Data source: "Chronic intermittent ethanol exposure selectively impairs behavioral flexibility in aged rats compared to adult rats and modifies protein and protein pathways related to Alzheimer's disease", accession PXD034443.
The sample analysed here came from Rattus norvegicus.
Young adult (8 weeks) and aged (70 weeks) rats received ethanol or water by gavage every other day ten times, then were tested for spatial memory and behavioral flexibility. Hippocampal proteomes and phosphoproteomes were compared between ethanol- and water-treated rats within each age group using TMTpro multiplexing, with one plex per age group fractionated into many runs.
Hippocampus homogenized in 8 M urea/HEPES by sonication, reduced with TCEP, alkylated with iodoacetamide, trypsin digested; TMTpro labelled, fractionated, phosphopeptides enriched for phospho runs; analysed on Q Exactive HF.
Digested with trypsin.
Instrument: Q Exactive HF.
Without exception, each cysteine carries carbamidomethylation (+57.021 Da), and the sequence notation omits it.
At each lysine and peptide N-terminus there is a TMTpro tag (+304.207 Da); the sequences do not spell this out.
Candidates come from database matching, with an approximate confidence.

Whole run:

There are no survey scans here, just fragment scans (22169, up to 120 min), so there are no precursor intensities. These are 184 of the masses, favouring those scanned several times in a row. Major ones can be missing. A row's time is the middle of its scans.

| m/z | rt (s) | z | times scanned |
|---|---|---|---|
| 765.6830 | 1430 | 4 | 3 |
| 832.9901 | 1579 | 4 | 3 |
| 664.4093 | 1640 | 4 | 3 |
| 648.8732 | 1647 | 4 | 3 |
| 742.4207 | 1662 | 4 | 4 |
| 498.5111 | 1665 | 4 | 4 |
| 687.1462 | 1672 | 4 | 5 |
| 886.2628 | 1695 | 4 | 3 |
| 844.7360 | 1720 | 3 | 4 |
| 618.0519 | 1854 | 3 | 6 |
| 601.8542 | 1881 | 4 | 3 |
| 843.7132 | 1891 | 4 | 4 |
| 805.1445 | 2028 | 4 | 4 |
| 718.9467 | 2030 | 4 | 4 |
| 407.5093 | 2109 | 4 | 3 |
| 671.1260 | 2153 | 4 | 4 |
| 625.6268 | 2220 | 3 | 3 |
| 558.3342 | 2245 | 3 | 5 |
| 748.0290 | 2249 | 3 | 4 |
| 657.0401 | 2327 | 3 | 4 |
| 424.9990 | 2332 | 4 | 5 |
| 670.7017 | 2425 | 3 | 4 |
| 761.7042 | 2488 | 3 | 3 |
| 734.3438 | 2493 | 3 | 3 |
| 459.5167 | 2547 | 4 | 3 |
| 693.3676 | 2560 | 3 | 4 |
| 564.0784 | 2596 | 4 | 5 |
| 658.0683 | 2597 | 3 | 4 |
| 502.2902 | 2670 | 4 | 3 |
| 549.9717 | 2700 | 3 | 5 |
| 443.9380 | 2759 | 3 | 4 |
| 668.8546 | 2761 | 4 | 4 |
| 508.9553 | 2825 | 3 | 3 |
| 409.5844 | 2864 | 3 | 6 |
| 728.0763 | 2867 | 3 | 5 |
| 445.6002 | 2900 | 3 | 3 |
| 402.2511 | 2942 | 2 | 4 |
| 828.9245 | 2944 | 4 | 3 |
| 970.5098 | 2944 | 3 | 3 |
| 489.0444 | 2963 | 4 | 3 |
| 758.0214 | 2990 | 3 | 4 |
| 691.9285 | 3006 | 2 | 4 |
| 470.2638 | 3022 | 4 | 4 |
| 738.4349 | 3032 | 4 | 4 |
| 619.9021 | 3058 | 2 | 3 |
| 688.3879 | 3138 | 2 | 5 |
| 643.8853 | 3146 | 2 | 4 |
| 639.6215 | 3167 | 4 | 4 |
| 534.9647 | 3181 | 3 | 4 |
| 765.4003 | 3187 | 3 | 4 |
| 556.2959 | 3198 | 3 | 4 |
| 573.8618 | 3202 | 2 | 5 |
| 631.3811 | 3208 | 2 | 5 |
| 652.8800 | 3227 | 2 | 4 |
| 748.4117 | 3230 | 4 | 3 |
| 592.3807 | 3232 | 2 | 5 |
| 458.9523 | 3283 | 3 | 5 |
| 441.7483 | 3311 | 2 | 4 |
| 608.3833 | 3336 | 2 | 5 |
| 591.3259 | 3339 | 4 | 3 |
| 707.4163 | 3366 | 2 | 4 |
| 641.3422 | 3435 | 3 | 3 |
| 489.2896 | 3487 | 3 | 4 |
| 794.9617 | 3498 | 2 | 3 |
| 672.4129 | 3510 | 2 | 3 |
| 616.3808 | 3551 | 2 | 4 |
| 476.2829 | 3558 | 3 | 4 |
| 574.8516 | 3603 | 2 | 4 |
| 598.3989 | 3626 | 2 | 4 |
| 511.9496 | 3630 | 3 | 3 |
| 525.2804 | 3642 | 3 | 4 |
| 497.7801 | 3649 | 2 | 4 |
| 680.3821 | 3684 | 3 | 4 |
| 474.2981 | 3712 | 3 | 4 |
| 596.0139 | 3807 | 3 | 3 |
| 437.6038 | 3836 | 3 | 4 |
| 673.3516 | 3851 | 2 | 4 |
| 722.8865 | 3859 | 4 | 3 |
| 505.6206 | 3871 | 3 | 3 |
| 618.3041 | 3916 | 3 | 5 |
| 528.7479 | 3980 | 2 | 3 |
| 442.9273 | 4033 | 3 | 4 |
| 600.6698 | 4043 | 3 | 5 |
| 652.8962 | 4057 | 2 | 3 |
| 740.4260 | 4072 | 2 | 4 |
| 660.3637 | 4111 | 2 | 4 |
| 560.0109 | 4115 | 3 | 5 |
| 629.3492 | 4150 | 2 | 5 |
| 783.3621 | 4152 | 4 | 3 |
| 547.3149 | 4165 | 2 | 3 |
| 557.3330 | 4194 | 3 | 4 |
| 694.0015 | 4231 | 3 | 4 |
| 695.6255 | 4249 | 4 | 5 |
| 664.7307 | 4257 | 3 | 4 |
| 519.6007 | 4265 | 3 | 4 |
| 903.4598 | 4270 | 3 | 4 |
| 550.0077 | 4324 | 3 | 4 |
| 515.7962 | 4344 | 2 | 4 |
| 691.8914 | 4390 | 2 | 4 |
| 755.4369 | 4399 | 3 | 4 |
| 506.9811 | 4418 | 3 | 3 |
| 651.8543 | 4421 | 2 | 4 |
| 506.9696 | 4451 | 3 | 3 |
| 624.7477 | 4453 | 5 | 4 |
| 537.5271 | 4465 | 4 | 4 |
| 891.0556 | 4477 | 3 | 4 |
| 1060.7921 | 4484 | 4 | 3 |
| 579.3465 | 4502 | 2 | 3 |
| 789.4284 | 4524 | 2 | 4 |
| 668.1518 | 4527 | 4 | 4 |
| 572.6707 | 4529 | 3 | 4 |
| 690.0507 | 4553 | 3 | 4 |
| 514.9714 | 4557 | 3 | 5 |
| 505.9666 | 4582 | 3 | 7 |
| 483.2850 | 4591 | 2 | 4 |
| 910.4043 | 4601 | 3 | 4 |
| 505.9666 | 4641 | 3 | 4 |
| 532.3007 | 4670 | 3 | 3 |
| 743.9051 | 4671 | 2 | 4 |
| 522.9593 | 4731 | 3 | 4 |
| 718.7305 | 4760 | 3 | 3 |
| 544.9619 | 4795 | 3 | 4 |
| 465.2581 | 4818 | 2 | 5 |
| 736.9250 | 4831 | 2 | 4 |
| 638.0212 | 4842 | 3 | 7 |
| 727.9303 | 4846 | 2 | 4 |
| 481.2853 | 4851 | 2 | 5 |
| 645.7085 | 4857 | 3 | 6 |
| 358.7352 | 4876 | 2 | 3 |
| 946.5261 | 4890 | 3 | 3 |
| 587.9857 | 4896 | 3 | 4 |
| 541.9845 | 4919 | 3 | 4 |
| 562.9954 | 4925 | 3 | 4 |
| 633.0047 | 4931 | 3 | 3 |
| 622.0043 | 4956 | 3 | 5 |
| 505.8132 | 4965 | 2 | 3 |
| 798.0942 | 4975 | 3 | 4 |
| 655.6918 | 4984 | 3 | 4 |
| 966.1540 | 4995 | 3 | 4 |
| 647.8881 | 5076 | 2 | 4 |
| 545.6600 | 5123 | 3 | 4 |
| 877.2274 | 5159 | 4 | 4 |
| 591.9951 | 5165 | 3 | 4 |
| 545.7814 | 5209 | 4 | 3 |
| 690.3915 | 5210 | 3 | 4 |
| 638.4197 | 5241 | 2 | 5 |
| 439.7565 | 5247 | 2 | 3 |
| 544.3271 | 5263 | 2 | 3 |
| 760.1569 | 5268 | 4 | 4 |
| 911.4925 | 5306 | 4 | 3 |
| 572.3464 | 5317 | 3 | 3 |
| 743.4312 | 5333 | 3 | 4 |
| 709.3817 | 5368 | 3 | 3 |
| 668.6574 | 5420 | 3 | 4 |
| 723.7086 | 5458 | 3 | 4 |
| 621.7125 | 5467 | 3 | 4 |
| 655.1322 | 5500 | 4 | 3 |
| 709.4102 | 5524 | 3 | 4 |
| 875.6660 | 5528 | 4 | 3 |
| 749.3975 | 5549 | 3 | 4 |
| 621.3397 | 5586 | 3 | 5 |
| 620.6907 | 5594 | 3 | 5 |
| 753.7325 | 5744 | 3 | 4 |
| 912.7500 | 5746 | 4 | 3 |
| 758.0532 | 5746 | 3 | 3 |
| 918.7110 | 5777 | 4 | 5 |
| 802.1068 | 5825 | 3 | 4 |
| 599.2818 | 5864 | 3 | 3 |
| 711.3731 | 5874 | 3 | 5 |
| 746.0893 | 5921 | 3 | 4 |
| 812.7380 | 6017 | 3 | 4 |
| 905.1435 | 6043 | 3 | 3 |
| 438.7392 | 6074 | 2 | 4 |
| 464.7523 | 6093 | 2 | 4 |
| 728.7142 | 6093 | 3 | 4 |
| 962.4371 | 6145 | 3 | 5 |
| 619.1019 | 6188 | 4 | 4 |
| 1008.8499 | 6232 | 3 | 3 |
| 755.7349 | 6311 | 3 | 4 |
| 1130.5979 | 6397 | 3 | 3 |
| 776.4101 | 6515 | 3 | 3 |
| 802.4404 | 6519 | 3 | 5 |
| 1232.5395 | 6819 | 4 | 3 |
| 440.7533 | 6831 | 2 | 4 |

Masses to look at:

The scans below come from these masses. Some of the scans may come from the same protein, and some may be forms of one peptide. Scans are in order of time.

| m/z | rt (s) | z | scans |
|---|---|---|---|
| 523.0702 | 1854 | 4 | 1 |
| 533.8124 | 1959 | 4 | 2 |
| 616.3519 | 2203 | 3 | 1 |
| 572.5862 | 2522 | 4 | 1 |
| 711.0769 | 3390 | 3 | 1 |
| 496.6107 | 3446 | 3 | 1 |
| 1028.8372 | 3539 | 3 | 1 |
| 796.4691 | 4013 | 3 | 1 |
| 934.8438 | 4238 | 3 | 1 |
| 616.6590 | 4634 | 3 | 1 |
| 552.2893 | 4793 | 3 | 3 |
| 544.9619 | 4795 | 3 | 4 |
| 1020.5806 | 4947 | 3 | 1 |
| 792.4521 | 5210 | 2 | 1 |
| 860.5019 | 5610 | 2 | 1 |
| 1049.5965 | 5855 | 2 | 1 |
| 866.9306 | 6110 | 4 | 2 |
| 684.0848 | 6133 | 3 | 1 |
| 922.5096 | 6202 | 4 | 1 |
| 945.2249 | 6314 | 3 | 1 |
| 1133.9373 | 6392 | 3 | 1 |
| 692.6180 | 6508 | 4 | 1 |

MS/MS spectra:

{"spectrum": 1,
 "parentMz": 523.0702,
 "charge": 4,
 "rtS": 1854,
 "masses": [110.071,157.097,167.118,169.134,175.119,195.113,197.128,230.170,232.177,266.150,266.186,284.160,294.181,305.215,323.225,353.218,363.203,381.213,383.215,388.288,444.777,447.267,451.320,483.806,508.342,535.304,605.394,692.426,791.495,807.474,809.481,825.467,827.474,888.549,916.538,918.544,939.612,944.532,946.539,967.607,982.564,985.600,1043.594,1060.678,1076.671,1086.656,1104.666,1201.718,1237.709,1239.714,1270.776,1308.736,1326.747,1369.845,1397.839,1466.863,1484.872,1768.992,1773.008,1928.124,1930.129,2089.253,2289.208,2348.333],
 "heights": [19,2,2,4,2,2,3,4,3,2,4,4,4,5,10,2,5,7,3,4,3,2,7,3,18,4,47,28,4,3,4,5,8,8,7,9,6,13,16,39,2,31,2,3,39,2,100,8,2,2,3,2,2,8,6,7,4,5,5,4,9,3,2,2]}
Peak assignments: 451.320 = y1, 508.342 = y2, 605.394 = y3, 692.426 = y4, 791.495 = y5, 888.549 = y6, 444.777 = y6++, 985.600 = y7, 535.304 = b2, 967.607 = b3, 1104.666 = b4, 1201.718 = b5, 1397.839 = b7, 1484.872 = b8, 1086.656 = b4-H2O, 1466.863 = b8-H2O, 939.612 = a3, 1076.671 = a4, 1369.845 = a7, 2089.253 = precursor, 167.118 = internal-PP-CO, 169.134 = internal-PV-CO, 195.113 = internal-PP, 197.128 = internal-PV, 266.150 = internal-PVS-H2O, 284.160 = internal-PVS, 294.181 = internal-PPV, 381.213 = internal-PPVS, 110.071 = imm H, 305.215 = tag ion
First choice: TEKHPPVSPGK, 99%
Source protein: Ankyrin 2 (Ank2, A0A0G2KAS9)

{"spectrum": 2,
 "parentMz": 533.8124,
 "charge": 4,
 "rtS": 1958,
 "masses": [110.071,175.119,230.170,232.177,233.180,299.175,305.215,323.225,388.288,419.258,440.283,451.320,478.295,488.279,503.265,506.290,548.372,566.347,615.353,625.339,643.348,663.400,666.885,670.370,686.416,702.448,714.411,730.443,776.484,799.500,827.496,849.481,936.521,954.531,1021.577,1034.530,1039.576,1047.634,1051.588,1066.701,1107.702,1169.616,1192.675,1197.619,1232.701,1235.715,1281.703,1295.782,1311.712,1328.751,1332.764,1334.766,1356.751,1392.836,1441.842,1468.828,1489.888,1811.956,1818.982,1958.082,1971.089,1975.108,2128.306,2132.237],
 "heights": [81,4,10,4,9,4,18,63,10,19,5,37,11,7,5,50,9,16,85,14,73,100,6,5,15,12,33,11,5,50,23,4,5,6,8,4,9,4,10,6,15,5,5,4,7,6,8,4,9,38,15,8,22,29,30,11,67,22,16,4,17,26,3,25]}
Peak assignments: none
First choice: no reliable match

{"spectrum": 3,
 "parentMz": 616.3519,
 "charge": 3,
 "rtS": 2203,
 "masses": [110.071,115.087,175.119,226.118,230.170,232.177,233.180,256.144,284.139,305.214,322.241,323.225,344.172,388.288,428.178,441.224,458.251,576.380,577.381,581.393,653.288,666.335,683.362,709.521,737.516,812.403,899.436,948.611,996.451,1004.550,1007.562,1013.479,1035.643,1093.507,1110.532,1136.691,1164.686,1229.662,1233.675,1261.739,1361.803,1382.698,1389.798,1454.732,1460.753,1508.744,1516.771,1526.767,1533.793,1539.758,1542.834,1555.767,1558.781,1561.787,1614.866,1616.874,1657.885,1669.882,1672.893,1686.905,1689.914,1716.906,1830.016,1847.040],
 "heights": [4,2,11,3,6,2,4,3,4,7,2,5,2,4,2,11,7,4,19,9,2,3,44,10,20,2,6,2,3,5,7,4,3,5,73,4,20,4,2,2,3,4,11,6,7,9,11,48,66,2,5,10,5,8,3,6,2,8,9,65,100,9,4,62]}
Peak assignments: 175.119 = y1, 458.251 = y3, 683.362 = y5, 812.403 = y6, 899.436 = y7, 1013.479 = y8, 1110.532 = y9, 737.516 = b1, 948.611 = b3, 1035.643 = b4, 1164.686 = b5, 1261.739 = b6, 1389.798 = b7, 344.172 = y2-NH3, 441.224 = y3-NH3, 666.335 = y5-NH3, 996.451 = y8-NH3, 1093.507 = y9-NH3, 709.521 = a1, 1136.691 = a5, 1361.803 = a7, 1847.040 = precursor, 428.178 = internal-PNSE, 653.288 = internal-PNSEPQ, 305.214 = tag ion
First choice: KPNSEPQPWR, 99%
Source protein: Receptor-type tyrosine-protein phosphatase N2 (Ptprn2, Q63475)

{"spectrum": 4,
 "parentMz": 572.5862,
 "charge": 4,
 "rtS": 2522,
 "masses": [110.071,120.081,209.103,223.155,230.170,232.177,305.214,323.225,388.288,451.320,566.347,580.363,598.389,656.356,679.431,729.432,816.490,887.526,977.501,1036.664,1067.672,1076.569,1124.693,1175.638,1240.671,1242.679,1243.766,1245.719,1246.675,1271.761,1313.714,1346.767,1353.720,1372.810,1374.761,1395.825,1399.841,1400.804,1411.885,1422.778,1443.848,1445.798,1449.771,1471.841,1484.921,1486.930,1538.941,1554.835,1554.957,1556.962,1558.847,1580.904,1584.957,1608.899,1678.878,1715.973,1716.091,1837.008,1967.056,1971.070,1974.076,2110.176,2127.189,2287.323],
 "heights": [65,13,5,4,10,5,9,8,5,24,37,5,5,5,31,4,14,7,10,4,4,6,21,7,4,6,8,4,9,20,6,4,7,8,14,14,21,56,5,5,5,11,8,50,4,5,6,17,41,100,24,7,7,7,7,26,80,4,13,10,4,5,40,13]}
Peak assignments: 451.320 = y1, 566.347 = y2, 679.431 = y3, 816.490 = y4, 887.526 = y5, 1067.672 = b5, 1124.693 = b6, 1271.761 = b7, 1400.804 = b8, 1471.841 = b9, 1608.899 = b10, 1837.008 = b12, 1243.766 = a7, 1372.810 = a8, 1443.848 = a9, 1580.904 = a10, 2287.323 = precursor, 110.071 = imm H, 120.081 = imm F, 305.214 = tag ion
First choice: AKGTTGFEAHIDK, 99%
Source protein: Glutamate decarboxylase 2 (Gad2, Q05683)

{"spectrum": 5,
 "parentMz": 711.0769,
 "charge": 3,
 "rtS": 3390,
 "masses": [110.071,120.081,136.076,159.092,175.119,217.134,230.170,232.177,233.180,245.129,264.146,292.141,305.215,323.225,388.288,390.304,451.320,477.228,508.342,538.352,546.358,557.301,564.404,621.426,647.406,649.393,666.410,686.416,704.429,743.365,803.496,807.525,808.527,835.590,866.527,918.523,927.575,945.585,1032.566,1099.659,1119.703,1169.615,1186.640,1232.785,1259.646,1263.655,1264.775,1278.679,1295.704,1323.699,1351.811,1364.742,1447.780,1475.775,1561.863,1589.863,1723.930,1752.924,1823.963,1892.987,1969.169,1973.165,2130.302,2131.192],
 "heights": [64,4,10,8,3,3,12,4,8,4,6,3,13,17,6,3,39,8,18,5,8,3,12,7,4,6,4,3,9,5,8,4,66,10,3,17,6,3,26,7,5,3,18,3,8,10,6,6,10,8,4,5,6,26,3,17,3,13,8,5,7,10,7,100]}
Peak assignments: 451.320 = y1, 564.404 = y2, 808.527 = y4, 945.585 = y5, 1099.659 = y7, 546.358 = b2, 647.406 = b3, 704.429 = b4, 803.496 = b5, 918.523 = b6, 1032.566 = b7, 1186.640 = b9, 1323.699 = b10, 686.416 = b4-H2O, 1169.615 = b9-NH3, 390.304 = a1, 1295.704 = a10, 217.134 = internal-PF-CO, 245.129 = internal-PF, 292.141 = internal-PGH, 110.071 = imm H, 120.081 = imm F, 305.215 = tag ion
First choice: IQTGVDNPGHPFIK, 99%
Source protein: Creatine kinase U-type, mitochondrial (Ckmt1, P25809) (or a close relative)

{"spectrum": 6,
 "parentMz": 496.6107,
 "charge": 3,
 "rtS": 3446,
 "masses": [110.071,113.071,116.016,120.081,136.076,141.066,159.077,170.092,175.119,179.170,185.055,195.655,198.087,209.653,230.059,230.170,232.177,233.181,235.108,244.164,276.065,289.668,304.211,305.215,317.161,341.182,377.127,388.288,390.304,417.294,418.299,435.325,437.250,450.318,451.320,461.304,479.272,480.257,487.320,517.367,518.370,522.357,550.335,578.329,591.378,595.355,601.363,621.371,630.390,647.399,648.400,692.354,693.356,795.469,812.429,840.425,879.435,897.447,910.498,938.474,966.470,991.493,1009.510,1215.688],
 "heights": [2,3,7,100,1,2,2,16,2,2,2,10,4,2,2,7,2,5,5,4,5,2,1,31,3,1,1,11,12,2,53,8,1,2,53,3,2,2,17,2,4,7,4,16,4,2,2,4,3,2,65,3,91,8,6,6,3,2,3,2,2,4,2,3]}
Peak assignments: 451.320 = y1, 522.357 = y2, 591.378 = y3, 648.400 = y4, 795.469 = y5, 910.498 = y6, 418.299 = b1, 578.329 = b2, 693.356 = b3, 840.425 = b4, 897.447 = b5, 966.470 = b6, 630.390 = y4-H2O, 879.435 = b5-H2O, 390.304 = a1, 550.335 = a2, 812.429 = a4, 938.474 = a6, 113.071 = internal-S[Dehydrated]A-CO, 141.066 = internal-S[Dehydrated]A, 198.087 = internal-GS[Dehydrated]A, 276.065 = internal-CD, 120.081 = imm F, 305.215 = tag ion
First choice: LCDFGS[Dehydrated]AK, 90%
Source protein: Glycogen synthase kinase-3 beta (Gsk3b, P18266) (or a close relative)

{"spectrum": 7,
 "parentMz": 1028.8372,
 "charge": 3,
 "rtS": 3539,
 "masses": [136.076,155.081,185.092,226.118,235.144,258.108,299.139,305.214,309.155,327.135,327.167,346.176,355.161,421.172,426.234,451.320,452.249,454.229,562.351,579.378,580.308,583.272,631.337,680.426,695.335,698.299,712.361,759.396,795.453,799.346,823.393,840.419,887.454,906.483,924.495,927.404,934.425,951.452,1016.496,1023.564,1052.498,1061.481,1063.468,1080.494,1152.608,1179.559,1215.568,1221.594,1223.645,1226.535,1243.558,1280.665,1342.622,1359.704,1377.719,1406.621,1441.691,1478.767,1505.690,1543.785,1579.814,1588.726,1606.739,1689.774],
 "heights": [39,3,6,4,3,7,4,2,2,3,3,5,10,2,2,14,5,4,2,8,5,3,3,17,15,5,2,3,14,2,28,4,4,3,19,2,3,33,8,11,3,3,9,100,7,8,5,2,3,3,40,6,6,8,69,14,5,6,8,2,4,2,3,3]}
Peak assignments: 451.320 = y1, 579.378 = y2, 680.426 = y3, 795.453 = y4, 924.495 = y5, 1023.564 = y6, 1152.608 = y7, 1223.645 = y8, 1280.665 = y9, 1377.719 = y10, 1478.767 = y11, 1579.814 = y12, 452.249 = b1, 580.308 = b2, 695.335 = b3, 823.393 = b4, 951.452 = b5, 1080.494 = b6, 1243.558 = b7, 1406.621 = b8, 1505.690 = b9, 1606.739 = b10, 562.351 = y2-NH3, 906.483 = y5-H2O, 1359.704 = y10-H2O, 631.337 = b3-CH4SO, 759.396 = b4-CH4SO, 887.454 = b5-CH4SO, 934.425 = b5-NH3, 1016.496 = b6-CH4SO, 1063.468 = b6-NH3, 1179.559 = b7-CH4SO, 1226.535 = b7-NH3, 1342.622 = b8-CH4SO, 1441.691 = b9-CH4SO, 1588.726 = b10-H2O, 1689.774 = b11-H2O, 1052.498 = a6, 1215.568 = a7, 155.081 = internal-PG, 226.118 = internal-PGA, 258.108 = internal-QE, 299.139 = internal-YY-CO, 327.135 = internal-YY, 327.167 = internal-TPGA, 355.161 = internal-PGAE, 421.172 = internal-QEY, 454.229 = internal-PGAEV, 583.272 = internal-PGAEVE, 136.076 = imm Y, 305.214 = tag ion
First choice: M[Oxidation]QDQQEYYVTTPGAEVEDTQK, 99%
Source protein: Ankyrin 2 (Ank2, A0A0G2KAS9)

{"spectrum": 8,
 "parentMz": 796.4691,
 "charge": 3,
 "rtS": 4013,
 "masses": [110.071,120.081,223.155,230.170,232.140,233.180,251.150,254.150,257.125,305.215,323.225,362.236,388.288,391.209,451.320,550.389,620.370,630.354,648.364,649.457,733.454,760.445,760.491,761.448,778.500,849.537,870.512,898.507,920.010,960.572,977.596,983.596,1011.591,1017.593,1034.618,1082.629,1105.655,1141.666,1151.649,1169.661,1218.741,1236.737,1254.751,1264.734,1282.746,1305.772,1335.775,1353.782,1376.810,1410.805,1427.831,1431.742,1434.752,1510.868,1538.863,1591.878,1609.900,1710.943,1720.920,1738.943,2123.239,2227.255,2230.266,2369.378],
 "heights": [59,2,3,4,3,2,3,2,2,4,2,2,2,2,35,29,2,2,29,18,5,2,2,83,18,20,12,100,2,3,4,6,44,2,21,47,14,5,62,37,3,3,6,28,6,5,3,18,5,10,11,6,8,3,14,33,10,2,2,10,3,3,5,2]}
Peak assignments: 451.320 = y1, 550.389 = y2, 649.457 = y3, 778.500 = y4, 849.537 = y5, 977.596 = y6, 1034.618 = y7, 1105.655 = y8, 1218.741 = y9, 1305.772 = y10, 1376.810 = y11, 362.236 = b1, 648.364 = b4, 761.448 = b5, 898.507 = b6, 1011.591 = b7, 1082.629 = b8, 1169.661 = b9, 1282.746 = b10, 1353.782 = b11, 1410.805 = b12, 1538.863 = b13, 1609.900 = b14, 1738.943 = b15, 760.491 = y4-H2O, 960.572 = y6-NH3, 1017.593 = y7-NH3, 630.354 = b4-H2O, 1151.649 = b9-H2O, 1264.734 = b10-H2O, 1335.775 = b11-H2O, 1591.878 = b14-H2O, 1720.920 = b15-H2O, 620.370 = a4, 733.454 = a5, 870.512 = a6, 983.596 = a7, 1141.666 = a9, 1254.751 = a10, 1510.868 = a13, 1710.943 = a15, 223.155 = internal-LH-CO, 251.150 = internal-LH, 257.125 = internal-AGQ, 110.071 = imm H, 305.215 = tag ion
First choice: GNTALHIASLAGQAEVVK, 99%
Source protein: Ankyrin 2 (Ank2, A0A0G2KAS9)

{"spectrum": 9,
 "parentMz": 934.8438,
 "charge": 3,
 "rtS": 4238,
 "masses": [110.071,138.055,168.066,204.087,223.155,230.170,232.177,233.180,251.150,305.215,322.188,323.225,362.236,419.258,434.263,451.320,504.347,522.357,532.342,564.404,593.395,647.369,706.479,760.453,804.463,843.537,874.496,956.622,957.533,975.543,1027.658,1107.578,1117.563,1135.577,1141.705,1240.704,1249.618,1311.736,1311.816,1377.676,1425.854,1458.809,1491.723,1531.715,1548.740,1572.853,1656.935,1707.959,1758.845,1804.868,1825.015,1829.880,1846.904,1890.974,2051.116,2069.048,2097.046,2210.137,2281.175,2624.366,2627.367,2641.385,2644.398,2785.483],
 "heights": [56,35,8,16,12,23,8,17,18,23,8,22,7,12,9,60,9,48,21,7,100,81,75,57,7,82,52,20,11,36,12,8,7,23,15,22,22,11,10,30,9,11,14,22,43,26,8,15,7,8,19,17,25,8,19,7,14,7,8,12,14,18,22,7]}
Peak assignments: 451.320 = y1, 522.357 = y2, 593.395 = y3, 706.479 = y4, 843.537 = y5, 956.622 = y6, 1027.658 = y7, 1141.705 = y8, 1311.816 = y10, 1425.854 = y11, 362.236 = b1, 419.258 = b2, 532.342 = b3, 647.369 = b4, 760.453 = b5, 874.496 = b6, 975.543 = b7, 1135.577 = b8, 1249.618 = b9, 1377.676 = b10, 1491.723 = b11, 1548.740 = b12, 1846.904 = b15, 2097.046 = b17, 2210.137 = b18, 2281.175 = b19, 957.533 = b7-H2O, 1117.563 = b8-H2O, 1531.715 = b12-NH3, 1758.845 = b14-NH3, 1829.880 = b15-NH3, 504.347 = a3, 1107.578 = a8, 2069.048 = a17, 223.155 = internal-LH-CO, 251.150 = internal-LH, 322.188 = internal-ALH, 110.071 = imm H, 305.215 = tag ion
First choice: GGIDINTCNQNGLNALHLAAK, 99%
Source protein: Ankyrin 2 (Ank2, A0A0G2KAS9)

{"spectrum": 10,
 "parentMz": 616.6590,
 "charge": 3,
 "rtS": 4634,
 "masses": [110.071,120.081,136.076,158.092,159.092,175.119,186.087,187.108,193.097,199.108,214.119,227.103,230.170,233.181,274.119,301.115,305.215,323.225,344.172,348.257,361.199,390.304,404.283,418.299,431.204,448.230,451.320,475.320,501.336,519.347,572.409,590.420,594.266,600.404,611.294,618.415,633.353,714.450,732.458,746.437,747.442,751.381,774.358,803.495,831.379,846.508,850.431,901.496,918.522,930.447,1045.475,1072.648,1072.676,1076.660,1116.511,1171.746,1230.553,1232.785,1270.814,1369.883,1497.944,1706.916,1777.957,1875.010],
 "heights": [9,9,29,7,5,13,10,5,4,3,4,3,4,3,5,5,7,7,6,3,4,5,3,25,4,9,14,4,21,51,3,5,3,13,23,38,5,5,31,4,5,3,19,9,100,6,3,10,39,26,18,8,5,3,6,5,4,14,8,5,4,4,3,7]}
Peak assignments: 175.119 = y1, 361.199 = y2, 448.230 = y3, 611.294 = y4, 774.358 = y5, 831.379 = y6, 930.447 = y7, 1045.475 = y8, 1116.511 = y9, 1230.553 = y10, 418.299 = b1, 519.347 = b2, 618.415 = b3, 732.458 = b4, 803.495 = b5, 918.522 = b6, 158.092 = y1-NH3, 344.172 = y2-NH3, 431.204 = y3-NH3, 594.266 = y4-NH3, 501.336 = b2-H2O, 600.404 = b3-H2O, 714.450 = b4-H2O, 901.496 = b6-NH3, 390.304 = a1, 590.420 = a3, 186.087 = internal-NA, 214.119 = internal-VN, 274.119 = internal-SW, 301.115 = internal-NAD, 136.076 = imm Y, 159.092 = imm W, 305.215 = tag ion
First choice: LTVNADVGYYSWR, 99%
Source protein: StAR-related lipid transfer domain containing 10 (Stard10, Q5BJN1)

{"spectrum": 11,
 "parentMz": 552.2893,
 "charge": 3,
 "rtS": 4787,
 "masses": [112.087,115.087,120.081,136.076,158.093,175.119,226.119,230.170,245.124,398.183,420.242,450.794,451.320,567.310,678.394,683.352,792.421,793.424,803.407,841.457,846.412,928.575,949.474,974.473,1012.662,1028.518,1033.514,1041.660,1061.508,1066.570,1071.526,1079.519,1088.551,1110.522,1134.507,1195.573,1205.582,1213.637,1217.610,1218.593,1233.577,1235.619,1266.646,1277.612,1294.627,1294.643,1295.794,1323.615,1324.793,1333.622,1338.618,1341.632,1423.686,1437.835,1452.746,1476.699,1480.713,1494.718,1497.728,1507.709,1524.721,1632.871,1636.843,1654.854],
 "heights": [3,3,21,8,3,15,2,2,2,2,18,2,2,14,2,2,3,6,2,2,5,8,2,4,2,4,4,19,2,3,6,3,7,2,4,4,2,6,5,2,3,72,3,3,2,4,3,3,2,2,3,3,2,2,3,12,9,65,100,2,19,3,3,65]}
Peak assignments: none
First choice: unidentified

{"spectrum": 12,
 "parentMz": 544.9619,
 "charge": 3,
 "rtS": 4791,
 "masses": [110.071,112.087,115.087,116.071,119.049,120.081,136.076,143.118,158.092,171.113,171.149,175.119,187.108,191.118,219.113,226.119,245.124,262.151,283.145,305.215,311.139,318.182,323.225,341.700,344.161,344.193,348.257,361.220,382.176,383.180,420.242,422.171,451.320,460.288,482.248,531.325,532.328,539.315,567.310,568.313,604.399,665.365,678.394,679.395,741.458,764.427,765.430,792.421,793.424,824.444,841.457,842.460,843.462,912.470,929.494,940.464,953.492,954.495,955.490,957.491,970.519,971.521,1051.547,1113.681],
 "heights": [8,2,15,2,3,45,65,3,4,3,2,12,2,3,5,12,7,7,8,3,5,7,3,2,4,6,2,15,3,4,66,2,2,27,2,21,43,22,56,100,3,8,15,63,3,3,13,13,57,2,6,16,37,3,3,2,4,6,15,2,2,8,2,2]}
Peak assignments: 175.119 = y1, 262.151 = y2, 361.220 = y3, 460.288 = y4, 531.325 = y5, 678.394 = y6, 841.457 = y7, 420.242 = b1, 567.310 = b2, 792.421 = b4, 955.490 = b5, 158.092 = y1-NH3, 245.124 = y2-NH3, 344.193 = y3-NH3, 539.315 = a2, 764.427 = a4, 143.118 = internal-AV-CO, 171.113 = internal-AV, 187.108 = internal-VS, 191.118 = internal-FA-CO, 219.113 = internal-FA, 226.119 = internal-PQ, 283.145 = internal-YF-CO, 311.139 = internal-YF, 318.182 = internal-FAV, 382.176 = internal-YFA, 112.087 = imm R-NH3, 120.081 = imm F, 136.076 = imm Y, 305.215 = tag ion
First choice: DFPQYFAVVSR, 99%
Source protein: Ankyrin 2 (Ank2, A0A0G2KAS9)

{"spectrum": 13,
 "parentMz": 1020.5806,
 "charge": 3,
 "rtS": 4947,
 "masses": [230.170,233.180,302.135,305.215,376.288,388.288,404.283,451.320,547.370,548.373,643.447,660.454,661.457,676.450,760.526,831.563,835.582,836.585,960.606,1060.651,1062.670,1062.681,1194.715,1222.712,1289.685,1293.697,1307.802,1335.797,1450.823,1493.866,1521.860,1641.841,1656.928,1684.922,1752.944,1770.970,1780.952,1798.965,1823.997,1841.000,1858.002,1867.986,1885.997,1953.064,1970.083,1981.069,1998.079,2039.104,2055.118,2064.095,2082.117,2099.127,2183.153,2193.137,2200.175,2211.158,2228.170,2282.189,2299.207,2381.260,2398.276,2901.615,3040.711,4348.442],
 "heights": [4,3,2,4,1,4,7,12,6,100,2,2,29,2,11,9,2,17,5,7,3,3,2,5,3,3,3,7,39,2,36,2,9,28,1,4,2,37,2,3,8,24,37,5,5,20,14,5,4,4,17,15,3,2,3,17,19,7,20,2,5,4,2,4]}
Peak assignments: 451.320 = y1, 548.373 = y2, 661.457 = y3, 760.526 = y4, 831.563 = y5, 960.606 = y6, 404.283 = b1, 836.585 = b2, 1062.681 = b4, 1222.712 = b5, 1335.797 = b6, 1450.823 = b7, 1521.860 = b8, 1684.922 = b9, 1798.965 = b10, 1885.997 = b11, 643.447 = y3-H2O, 1780.952 = b10-H2O, 1867.986 = b11-H2O, 1981.069 = b12-H2O, 2082.117 = b13-H2O, 2211.158 = b14-H2O, 2282.189 = b15-H2O, 2381.260 = b16-H2O, 376.288 = a1, 1194.715 = a5, 1307.802 = a6, 1493.866 = a8, 1656.928 = a9, 1770.970 = a10, 1858.002 = a11, 302.135 = internal-TEA, 305.215 = tag ion
First choice: VKPECLDAYNSLTEAVLPK, 99%
Source protein: Nipsnap homolog 1 (Nipsnap1, A0A8I6ALY8)

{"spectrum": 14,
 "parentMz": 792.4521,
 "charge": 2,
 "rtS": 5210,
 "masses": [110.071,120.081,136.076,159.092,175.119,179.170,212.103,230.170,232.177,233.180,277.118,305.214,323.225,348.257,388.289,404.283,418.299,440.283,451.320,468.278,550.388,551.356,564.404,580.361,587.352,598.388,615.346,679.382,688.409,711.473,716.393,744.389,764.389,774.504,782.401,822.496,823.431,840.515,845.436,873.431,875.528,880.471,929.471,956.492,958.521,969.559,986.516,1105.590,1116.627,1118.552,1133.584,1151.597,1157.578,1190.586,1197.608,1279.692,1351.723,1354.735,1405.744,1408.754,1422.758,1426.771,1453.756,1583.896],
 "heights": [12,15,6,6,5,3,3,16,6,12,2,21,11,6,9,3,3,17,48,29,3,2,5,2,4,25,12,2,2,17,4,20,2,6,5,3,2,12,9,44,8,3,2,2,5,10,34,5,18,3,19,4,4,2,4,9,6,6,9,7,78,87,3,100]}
Peak assignments: 451.320 = y1, 598.388 = y2, 711.473 = y3, 840.515 = y4, 969.559 = y5, 1116.627 = y6, 468.278 = b1, 615.346 = b2, 744.389 = b3, 873.431 = b4, 986.516 = b5, 1133.584 = b6, 440.283 = a1, 587.352 = a2, 716.393 = a3, 845.436 = a4, 958.521 = a5, 1105.590 = a6, 1583.896 = precursor, 120.081 = imm F, 136.076 = imm Y, 305.214 = tag ion
First choice: YFEELFK, 99%
Source protein: Kelch-like protein 11 (Klhl11, D3ZPJ1)

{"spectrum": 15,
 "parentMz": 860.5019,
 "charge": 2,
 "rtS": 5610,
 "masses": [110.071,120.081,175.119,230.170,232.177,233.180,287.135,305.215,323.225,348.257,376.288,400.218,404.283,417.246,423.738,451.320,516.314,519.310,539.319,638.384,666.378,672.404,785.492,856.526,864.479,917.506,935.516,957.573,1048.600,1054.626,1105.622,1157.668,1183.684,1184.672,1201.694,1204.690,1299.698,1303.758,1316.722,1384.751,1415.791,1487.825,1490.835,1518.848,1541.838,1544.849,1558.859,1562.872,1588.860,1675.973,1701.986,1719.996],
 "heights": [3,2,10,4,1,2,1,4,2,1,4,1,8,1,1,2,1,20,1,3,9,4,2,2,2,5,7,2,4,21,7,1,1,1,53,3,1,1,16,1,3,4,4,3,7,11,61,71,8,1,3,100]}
Peak assignments: 175.119 = y1, 417.246 = y3, 516.314 = y4, 672.404 = y6, 785.492 = y7, 856.526 = y8, 957.573 = y9, 1054.626 = y10, 1201.694 = y11, 1316.722 = y12, 404.283 = b1, 519.310 = b2, 666.378 = b3, 864.479 = b5, 935.516 = b6, 1048.600 = b7, 1105.622 = b8, 1204.690 = b9, 1303.758 = b10, 287.135 = y2-NH3, 400.218 = y3-NH3, 1183.684 = y11-H2O, 1184.672 = y11-NH3, 1299.698 = y12-NH3, 917.506 = b6-H2O, 376.288 = a1, 638.384 = a3, 1719.996 = precursor, 539.319 = internal-PTAIGV, 120.081 = imm F, 305.215 = tag ion
First choice: VDFPTAIGVVLER, 99%
Source protein: Actin-like protein 6A (Actl6a, Q4KM87)

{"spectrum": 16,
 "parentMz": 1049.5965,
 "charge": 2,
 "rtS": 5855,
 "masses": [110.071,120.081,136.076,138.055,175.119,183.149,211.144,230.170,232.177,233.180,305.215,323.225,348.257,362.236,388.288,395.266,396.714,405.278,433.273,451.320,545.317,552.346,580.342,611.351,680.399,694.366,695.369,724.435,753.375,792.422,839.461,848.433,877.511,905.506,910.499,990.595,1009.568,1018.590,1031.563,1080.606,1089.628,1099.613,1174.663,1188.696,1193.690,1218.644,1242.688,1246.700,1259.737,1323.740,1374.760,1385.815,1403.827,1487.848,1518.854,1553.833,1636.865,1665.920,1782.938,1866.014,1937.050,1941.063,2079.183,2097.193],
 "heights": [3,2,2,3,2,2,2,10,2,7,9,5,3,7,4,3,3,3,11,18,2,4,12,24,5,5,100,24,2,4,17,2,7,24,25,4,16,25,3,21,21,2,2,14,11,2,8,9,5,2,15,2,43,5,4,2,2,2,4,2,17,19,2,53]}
Peak assignments: 451.320 = y1, 611.351 = y2, 724.435 = y3, 839.461 = y4, 910.499 = y5, 1009.568 = y6, 1080.606 = y7, 1193.690 = y8, 1403.827 = y10, 1518.854 = y11, 1665.920 = y12, 362.236 = b1, 433.273 = b2, 580.342 = b3, 695.369 = b4, 792.422 = b5, 905.506 = b6, 1018.590 = b7, 1089.628 = b8, 1188.696 = b9, 1259.737 = b10, 1374.760 = b11, 1487.848 = b12, 1385.815 = y10-H2O, 405.278 = a2, 552.346 = a3, 877.511 = a6, 990.595 = a7, 183.149 = internal-PL-CO, 211.144 = internal-PL, 395.266 = internal-PLLA, 120.081 = imm F, 305.215 = tag ion
First choice: GAFDPLLAVADICK, 99%
Source protein: Glutamate decarboxylase 2 (Gad2, Q05683)

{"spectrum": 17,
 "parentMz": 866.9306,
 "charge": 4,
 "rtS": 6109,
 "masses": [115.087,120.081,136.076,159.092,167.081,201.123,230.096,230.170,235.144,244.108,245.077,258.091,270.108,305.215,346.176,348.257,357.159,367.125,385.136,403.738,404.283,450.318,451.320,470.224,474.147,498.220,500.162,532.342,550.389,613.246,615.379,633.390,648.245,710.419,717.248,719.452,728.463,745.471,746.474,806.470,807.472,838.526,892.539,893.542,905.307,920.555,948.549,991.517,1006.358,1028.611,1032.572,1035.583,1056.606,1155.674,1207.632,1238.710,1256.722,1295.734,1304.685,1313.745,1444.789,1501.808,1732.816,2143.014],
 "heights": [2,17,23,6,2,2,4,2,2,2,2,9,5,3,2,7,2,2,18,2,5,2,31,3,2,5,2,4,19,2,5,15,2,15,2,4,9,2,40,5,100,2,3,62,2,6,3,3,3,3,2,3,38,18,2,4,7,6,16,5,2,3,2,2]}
Peak assignments: 451.320 = y1, 550.389 = y2, 710.419 = y3, 807.472 = y4, 920.555 = y5, 1035.583 = y6, 1207.632 = y8, 1304.685 = y9, 404.283 = b1, 532.342 = b2, 633.390 = b3, 746.474 = b4, 893.542 = b5, 1056.606 = b6, 1155.674 = b7, 1256.722 = b8, 1313.745 = b9, 1444.789 = b10, 1501.808 = b11, 615.379 = b3-H2O, 728.463 = b4-H2O, 1238.710 = b8-H2O, 1295.734 = b9-H2O, 2143.014 = b16-H2O, 1028.611 = a6, 201.123 = internal-VT, 230.096 = internal-PC-CO, 244.108 = internal-GW, 245.077 = internal-DE, 258.091 = internal-PC, 270.108 = internal-DPG, 357.159 = internal-PCV, 385.136 = internal-DPGD, 474.147 = internal-DEND, 498.220 = internal-PGDDL, 120.081 = imm F, 136.076 = imm Y, 159.092 = imm W, 305.215 = tag ion
First choice: VQTLFYVTGMGWDENDPGDDLPCVK, 99%
Source protein: Transmembrane protein 132B (Tmem132b, A0A0G2K3D9)

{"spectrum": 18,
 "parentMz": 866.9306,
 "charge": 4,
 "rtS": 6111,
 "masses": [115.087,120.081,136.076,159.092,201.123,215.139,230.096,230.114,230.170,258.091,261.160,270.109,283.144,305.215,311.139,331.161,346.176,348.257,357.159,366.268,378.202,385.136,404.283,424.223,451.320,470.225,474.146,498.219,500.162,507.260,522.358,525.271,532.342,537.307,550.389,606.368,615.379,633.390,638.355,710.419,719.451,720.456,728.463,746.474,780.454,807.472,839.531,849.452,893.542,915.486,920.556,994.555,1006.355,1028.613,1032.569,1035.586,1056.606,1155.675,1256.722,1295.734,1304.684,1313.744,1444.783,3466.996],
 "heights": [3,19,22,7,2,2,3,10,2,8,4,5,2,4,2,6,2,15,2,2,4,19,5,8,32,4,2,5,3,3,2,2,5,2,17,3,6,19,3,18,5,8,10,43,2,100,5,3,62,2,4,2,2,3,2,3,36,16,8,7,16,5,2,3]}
Same precursor as scan 17 and at about the same time. Shared peaks include scan 17's b10, y1, y2, y3, y4, y5, y6 and y9.
Peak assignments: 451.320 = y1, 550.389 = y2, 710.419 = y3, 807.472 = y4, 920.556 = y5, 1035.586 = y6, 1304.684 = y9, 404.283 = b1, 532.342 = b2, 633.390 = b3, 746.474 = b4, 893.542 = b5, 1056.606 = b6, 1155.675 = b7, 1256.722 = b8, 1313.744 = b9, 1444.783 = b10, 615.379 = b3-H2O, 728.463 = b4-H2O, 1295.734 = b9-H2O, 1028.613 = a6, 201.123 = internal-VT, 215.139 = internal-TL, 230.096 = internal-PC-CO, 230.114 = internal-QT, 258.091 = internal-PC, 261.160 = internal-LF, 270.109 = internal-DPG, 283.144 = internal-FY-CO, 311.139 = internal-FY, 357.159 = internal-PCV, 385.136 = internal-DPGD, 424.223 = internal-LFY, 474.146 = internal-DEND, 498.219 = internal-PGDDL, 525.271 = internal-TLFY, 120.081 = imm F, 136.076 = imm Y, 159.092 = imm W, 305.215 = tag ion
First choice: VQTLFYVTGMGWDENDPGDDLPCVK, 99%
Source protein: Transmembrane protein 132B (Tmem132b, A0A0G2K3D9)

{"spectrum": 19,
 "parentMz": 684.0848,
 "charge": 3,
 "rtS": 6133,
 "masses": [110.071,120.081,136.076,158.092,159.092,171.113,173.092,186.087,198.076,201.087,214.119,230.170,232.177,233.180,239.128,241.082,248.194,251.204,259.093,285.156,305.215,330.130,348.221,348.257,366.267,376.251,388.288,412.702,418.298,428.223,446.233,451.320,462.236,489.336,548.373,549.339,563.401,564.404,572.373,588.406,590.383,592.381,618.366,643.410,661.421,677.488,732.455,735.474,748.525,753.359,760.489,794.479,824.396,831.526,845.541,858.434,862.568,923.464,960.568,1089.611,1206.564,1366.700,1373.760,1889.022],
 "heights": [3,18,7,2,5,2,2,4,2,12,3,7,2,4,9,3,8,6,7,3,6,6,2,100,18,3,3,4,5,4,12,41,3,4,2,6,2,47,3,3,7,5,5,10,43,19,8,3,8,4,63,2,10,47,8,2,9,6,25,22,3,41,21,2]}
Peak assignments: 451.320 = y1, 564.404 = y2, 677.488 = y3, 748.525 = y4, 862.568 = y5, 376.251 = b1, 489.336 = b2, 590.383 = b3, 661.421 = b4, 760.489 = b5, 831.526 = b6, 960.568 = b7, 1089.611 = b8, 1373.760 = b11, 845.541 = y5-NH3, 572.373 = b3-H2O, 643.410 = b4-H2O, 348.257 = a1, 158.092 = internal-NA-CO, 171.113 = internal-AV, 173.092 = internal-TA, 186.087 = internal-NA, 201.087 = internal-AE, 214.119 = internal-VN, 241.082 = internal-EE-H2O, 259.093 = internal-EE, 285.156 = internal-VNA, 330.130 = internal-AEE, 305.215 = tag ion
First choice: ALTAVAEEVNAILK, 99%
Source protein: Receptor-type tyrosine-protein phosphatase N2 (Ptprn2, Q63475) (or a close relative)

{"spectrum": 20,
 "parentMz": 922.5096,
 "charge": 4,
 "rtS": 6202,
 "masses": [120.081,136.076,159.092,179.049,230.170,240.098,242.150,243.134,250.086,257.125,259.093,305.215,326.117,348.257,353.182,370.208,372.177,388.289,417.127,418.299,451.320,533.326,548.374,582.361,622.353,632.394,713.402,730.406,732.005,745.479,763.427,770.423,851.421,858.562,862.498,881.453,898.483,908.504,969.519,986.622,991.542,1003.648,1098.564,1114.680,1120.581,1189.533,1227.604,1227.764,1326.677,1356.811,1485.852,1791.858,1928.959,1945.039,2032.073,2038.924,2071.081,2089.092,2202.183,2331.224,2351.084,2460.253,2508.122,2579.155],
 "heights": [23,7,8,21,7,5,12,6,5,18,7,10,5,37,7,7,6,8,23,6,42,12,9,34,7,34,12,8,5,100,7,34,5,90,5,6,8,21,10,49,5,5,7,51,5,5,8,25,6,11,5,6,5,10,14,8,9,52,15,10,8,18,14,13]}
Peak assignments: 451.320 = y1, 582.361 = y2, 713.402 = y3, 770.423 = y4, 898.483 = y5, 969.519 = y6, 1098.564 = y7, 1227.604 = y8, 1326.677 = y9, 908.504 = y11++, 1945.039 = y12, 2032.073 = y13, 2089.092 = y14, 2202.183 = y15, 2331.224 = y16, 2460.253 = y17, 418.299 = b1, 533.326 = b2, 632.394 = b3, 745.479 = b4, 858.562 = b5, 986.622 = b6, 1114.680 = b7, 1227.764 = b8, 1356.811 = b9, 1485.852 = b10, 881.453 = y5-NH3, 2071.081 = y14-H2O, 242.150 = internal-LQ, 243.134 = internal-IE, 257.125 = internal-QQ, 259.093 = internal-EE, 370.208 = internal-LQQ, 372.177 = internal-IEE, 305.215 = tag ion
First choice: IDVLLQQIEELGSEGKVEEAQGMMK, 99%
Source protein: Luc7-like protein (Luc7l3, D3ZFB2)

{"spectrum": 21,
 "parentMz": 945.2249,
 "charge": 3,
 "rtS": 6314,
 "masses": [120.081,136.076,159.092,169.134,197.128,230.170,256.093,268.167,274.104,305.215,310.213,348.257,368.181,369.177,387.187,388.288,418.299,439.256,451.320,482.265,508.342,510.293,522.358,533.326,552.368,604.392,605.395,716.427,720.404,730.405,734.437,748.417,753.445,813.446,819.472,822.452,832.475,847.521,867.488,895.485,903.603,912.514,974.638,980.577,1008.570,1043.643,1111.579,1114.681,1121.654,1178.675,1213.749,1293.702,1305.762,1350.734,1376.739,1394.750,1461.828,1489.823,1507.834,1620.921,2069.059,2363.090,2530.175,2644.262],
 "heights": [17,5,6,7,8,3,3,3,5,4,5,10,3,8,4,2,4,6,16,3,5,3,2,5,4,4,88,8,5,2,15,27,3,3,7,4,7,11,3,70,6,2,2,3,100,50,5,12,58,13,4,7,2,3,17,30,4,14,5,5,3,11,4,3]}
Peak assignments: 451.320 = y1, 508.342 = y2, 605.395 = y3, 734.437 = y4, 847.521 = y5, 1043.643 = y7, 1114.681 = y8, 1213.749 = y9, 418.299 = b1, 533.326 = b2, 748.417 = b4, 895.485 = b5, 1008.570 = b6, 1121.654 = b7, 1178.675 = b8, 1293.702 = b9, 1394.750 = b10, 1507.834 = b11, 1620.921 = b12, 716.427 = y4-H2O, 730.405 = b4-H2O, 1376.739 = b10-H2O, 1489.823 = b11-H2O, 867.488 = a5, 980.577 = a6, 169.134 = internal-PV-CO, 197.128 = internal-PV, 256.093 = internal-GDT-H2O, 268.167 = internal-VAP, 274.104 = internal-GDT, 310.213 = internal-PVL, 387.187 = internal-IGDT, 439.256 = internal-PVLE, 120.081 = imm F, 305.215 = tag ion
First choice: IDSQFLIGDTLLVAPVLEPGK, 99%
Source protein: Myogenesis-regulating glycosidase (Myorg, A6IIV2)

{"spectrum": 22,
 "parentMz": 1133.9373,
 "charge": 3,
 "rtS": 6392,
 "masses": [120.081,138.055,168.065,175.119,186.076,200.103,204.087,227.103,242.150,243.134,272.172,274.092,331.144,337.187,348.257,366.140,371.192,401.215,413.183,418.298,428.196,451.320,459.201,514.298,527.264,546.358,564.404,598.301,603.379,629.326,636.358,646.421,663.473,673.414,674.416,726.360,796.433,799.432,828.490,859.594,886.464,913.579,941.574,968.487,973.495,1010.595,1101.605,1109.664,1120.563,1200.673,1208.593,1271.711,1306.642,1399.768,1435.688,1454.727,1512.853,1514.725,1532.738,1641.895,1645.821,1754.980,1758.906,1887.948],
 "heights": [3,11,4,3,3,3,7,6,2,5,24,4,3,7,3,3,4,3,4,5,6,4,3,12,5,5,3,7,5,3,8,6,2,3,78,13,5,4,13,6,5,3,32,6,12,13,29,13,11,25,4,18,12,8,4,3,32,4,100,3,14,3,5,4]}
Peak assignments: 175.119 = y1, 272.172 = y2, 401.215 = y3, 514.298 = y4, 629.326 = y5, 799.432 = y7, 886.464 = y8, 973.495 = y9, 1120.563 = y10, 1306.642 = y11, 1435.688 = y12, 1532.738 = y13, 1645.821 = y14, 1758.906 = y15, 1887.948 = y16, 418.298 = b1, 546.358 = b2, 603.379 = b3, 674.416 = b4, 828.490 = b6, 941.574 = b7, 1101.605 = b8, 1200.673 = b9, 1271.711 = b10, 1399.768 = b11, 1512.853 = b12, 1641.895 = b13, 1754.980 = b14, 1514.725 = y13-H2O, 646.421 = a4, 913.579 = a7, 200.103 = internal-AQ, 227.103 = internal-PE, 242.150 = internal-QL, 243.134 = internal-LE, 331.144 = internal-GLC, 371.192 = internal-QLE, 413.183 = internal-PEW, 428.196 = internal-PGLC, 459.201 = internal-CVAQ, 527.264 = internal-PGLCV, 598.301 = internal-PGLCVA, 120.081 = imm F
First choice: LQGAPGLCVAQLELLPEWFSSGLDLEPR, 99%
Source protein: Transmembrane protein 132B (Tmem132b, A0A0G2K3D9)

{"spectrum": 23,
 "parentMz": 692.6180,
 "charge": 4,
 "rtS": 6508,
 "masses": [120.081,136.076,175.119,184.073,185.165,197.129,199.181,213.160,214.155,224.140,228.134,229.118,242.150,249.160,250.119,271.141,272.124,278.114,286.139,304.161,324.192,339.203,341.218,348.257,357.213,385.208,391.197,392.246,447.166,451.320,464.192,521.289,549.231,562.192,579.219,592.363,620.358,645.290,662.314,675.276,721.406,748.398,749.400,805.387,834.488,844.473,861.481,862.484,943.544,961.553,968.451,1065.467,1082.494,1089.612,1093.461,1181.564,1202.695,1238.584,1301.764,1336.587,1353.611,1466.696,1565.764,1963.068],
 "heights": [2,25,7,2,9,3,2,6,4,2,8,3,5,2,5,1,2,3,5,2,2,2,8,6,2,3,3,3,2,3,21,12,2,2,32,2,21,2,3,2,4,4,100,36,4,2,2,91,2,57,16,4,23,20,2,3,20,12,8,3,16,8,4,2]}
Peak assignments: 175.119 = y1, 304.161 = y2, 464.192 = y3, 579.219 = y4, 805.387 = y6, 968.451 = y7, 1082.494 = y8, 1181.564 = y9, 1238.584 = y10, 1353.611 = y11, 1466.696 = y12, 1565.764 = y13, 392.246 = b1, 521.289 = b2, 620.358 = b3, 749.400 = b4, 862.484 = b5, 961.553 = b6, 1089.612 = b7, 1202.695 = b8, 1301.764 = b9, 1963.068 = b15, 447.166 = y3-NH3, 562.192 = y4-NH3, 675.276 = y5-NH3, 1065.467 = y8-NH3, 1336.587 = y11-NH3, 844.473 = b5-H2O, 943.544 = b6-H2O, 592.363 = a3, 721.406 = a4, 834.488 = a5, 185.165 = internal-LV-CO, 213.160 = internal-LV, 214.155 = internal-QL-CO, 228.134 = internal-VQ, 229.118 = internal-EV, 242.150 = internal-QL, 250.119 = internal-NY-CO, 271.141 = internal-GVN, 272.124 = internal-DGV, 278.114 = internal-NY, 286.139 = internal-IDG, 341.218 = internal-LVQ, 385.208 = internal-VIDG, 391.197 = internal-NYL, 136.076 = imm Y
First choice: SEVELVQLVIDGVNYLIDCER, 99%
Source protein: Creatine kinase U-type, mitochondrial (Ckmt1, P25809)

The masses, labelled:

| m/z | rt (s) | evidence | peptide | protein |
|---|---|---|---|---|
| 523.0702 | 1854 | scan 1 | TEKHPPVSPGK | Ank2 |
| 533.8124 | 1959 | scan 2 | unknown | - |
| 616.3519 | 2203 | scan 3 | KPNSEPQPWR | Ptprn2 |
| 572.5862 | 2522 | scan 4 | AKGTTGFEAHIDK | Gad2 |
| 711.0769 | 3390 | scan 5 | IQTGVDNPGHPFIK | Ckmt1 (or a close relative) |
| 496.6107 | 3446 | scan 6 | LCDFGS[Dehydrated]AK | Gsk3b (or a close relative) |
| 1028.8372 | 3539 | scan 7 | M[Oxidation]QDQQEYYVTTPGAEVEDTQK | Ank2 |
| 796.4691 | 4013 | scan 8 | GNTALHIASLAGQAEVVK | Ank2 |
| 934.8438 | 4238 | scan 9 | GGIDINTCNQNGLNALHLAAK | Ank2 |
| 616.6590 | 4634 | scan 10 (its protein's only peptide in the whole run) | LTVNADVGYYSWR | Stard10 (rests on one peptide) |
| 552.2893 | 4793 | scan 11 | unknown | - |
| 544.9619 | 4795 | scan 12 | DFPQYFAVVSR | Ank2 |
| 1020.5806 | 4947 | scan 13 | VKPECLDAYNSLTEAVLPK | Nipsnap1 |
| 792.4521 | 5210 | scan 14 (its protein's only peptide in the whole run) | YFEELFK | Klhl11 (rests on one peptide) |
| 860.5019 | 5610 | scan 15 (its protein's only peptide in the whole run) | VDFPTAIGVVLER | Actl6a (rests on one peptide) |
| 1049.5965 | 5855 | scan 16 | GAFDPLLAVADICK | Gad2 |
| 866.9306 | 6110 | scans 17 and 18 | VQTLFYVTGMGWDENDPGDDLPCVK | Tmem132b |
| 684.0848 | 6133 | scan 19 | ALTAVAEEVNAILK | Ptprn2 (or a close relative) |
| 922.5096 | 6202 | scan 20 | IDVLLQQIEELGSEGKVEEAQGMMK | Luc7l3 |
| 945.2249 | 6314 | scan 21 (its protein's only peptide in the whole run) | IDSQFLIGDTLLVAPVLEPGK | Myorg (rests on one peptide) |
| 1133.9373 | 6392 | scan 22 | LQGAPGLCVAQLELLPEWFSSGLDLEPR | Tmem132b |
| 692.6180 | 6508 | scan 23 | SEVELVQLVIDGVNYLIDCER | Ckmt1 |

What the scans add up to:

- Scans 1, 7, 8, 9 and 12: 5 peptides of Ankyrin 2 (Ank2, A0A0G2KAS9). These scans cover residues 68-88, 112-129, 1161-1171, 1930-1940 and 3762-3782 of its 4013 residues.
- Scans 3 and 19: 2 peptides of Receptor-type tyrosine-protein phosphatase N2 (Ptprn2, Q63475). These scans cover residues 448-457 and 987-1000 of its 1004 residues. 1 of the peptides could also come from a close relative.
- Scans 4 and 16: 2 peptides of Glutamate decarboxylase 2 (Gad2, Q05683). These scans cover residues 342-355 and 461-473 of its 585 residues.
- Scans 5 and 23: 2 peptides of Creatine kinase U-type, mitochondrial (Ckmt1, P25809). These scans cover residues 91-104 and 379-399 of its 418 residues. 1 of the peptides could also come from a close relative.
- Scans 17, 18 and 22: 2 peptides of Transmembrane protein 132B (Tmem132b, A0A0G2K3D9). These scans cover residues 139-163 and 179-206 of its 1078 residues.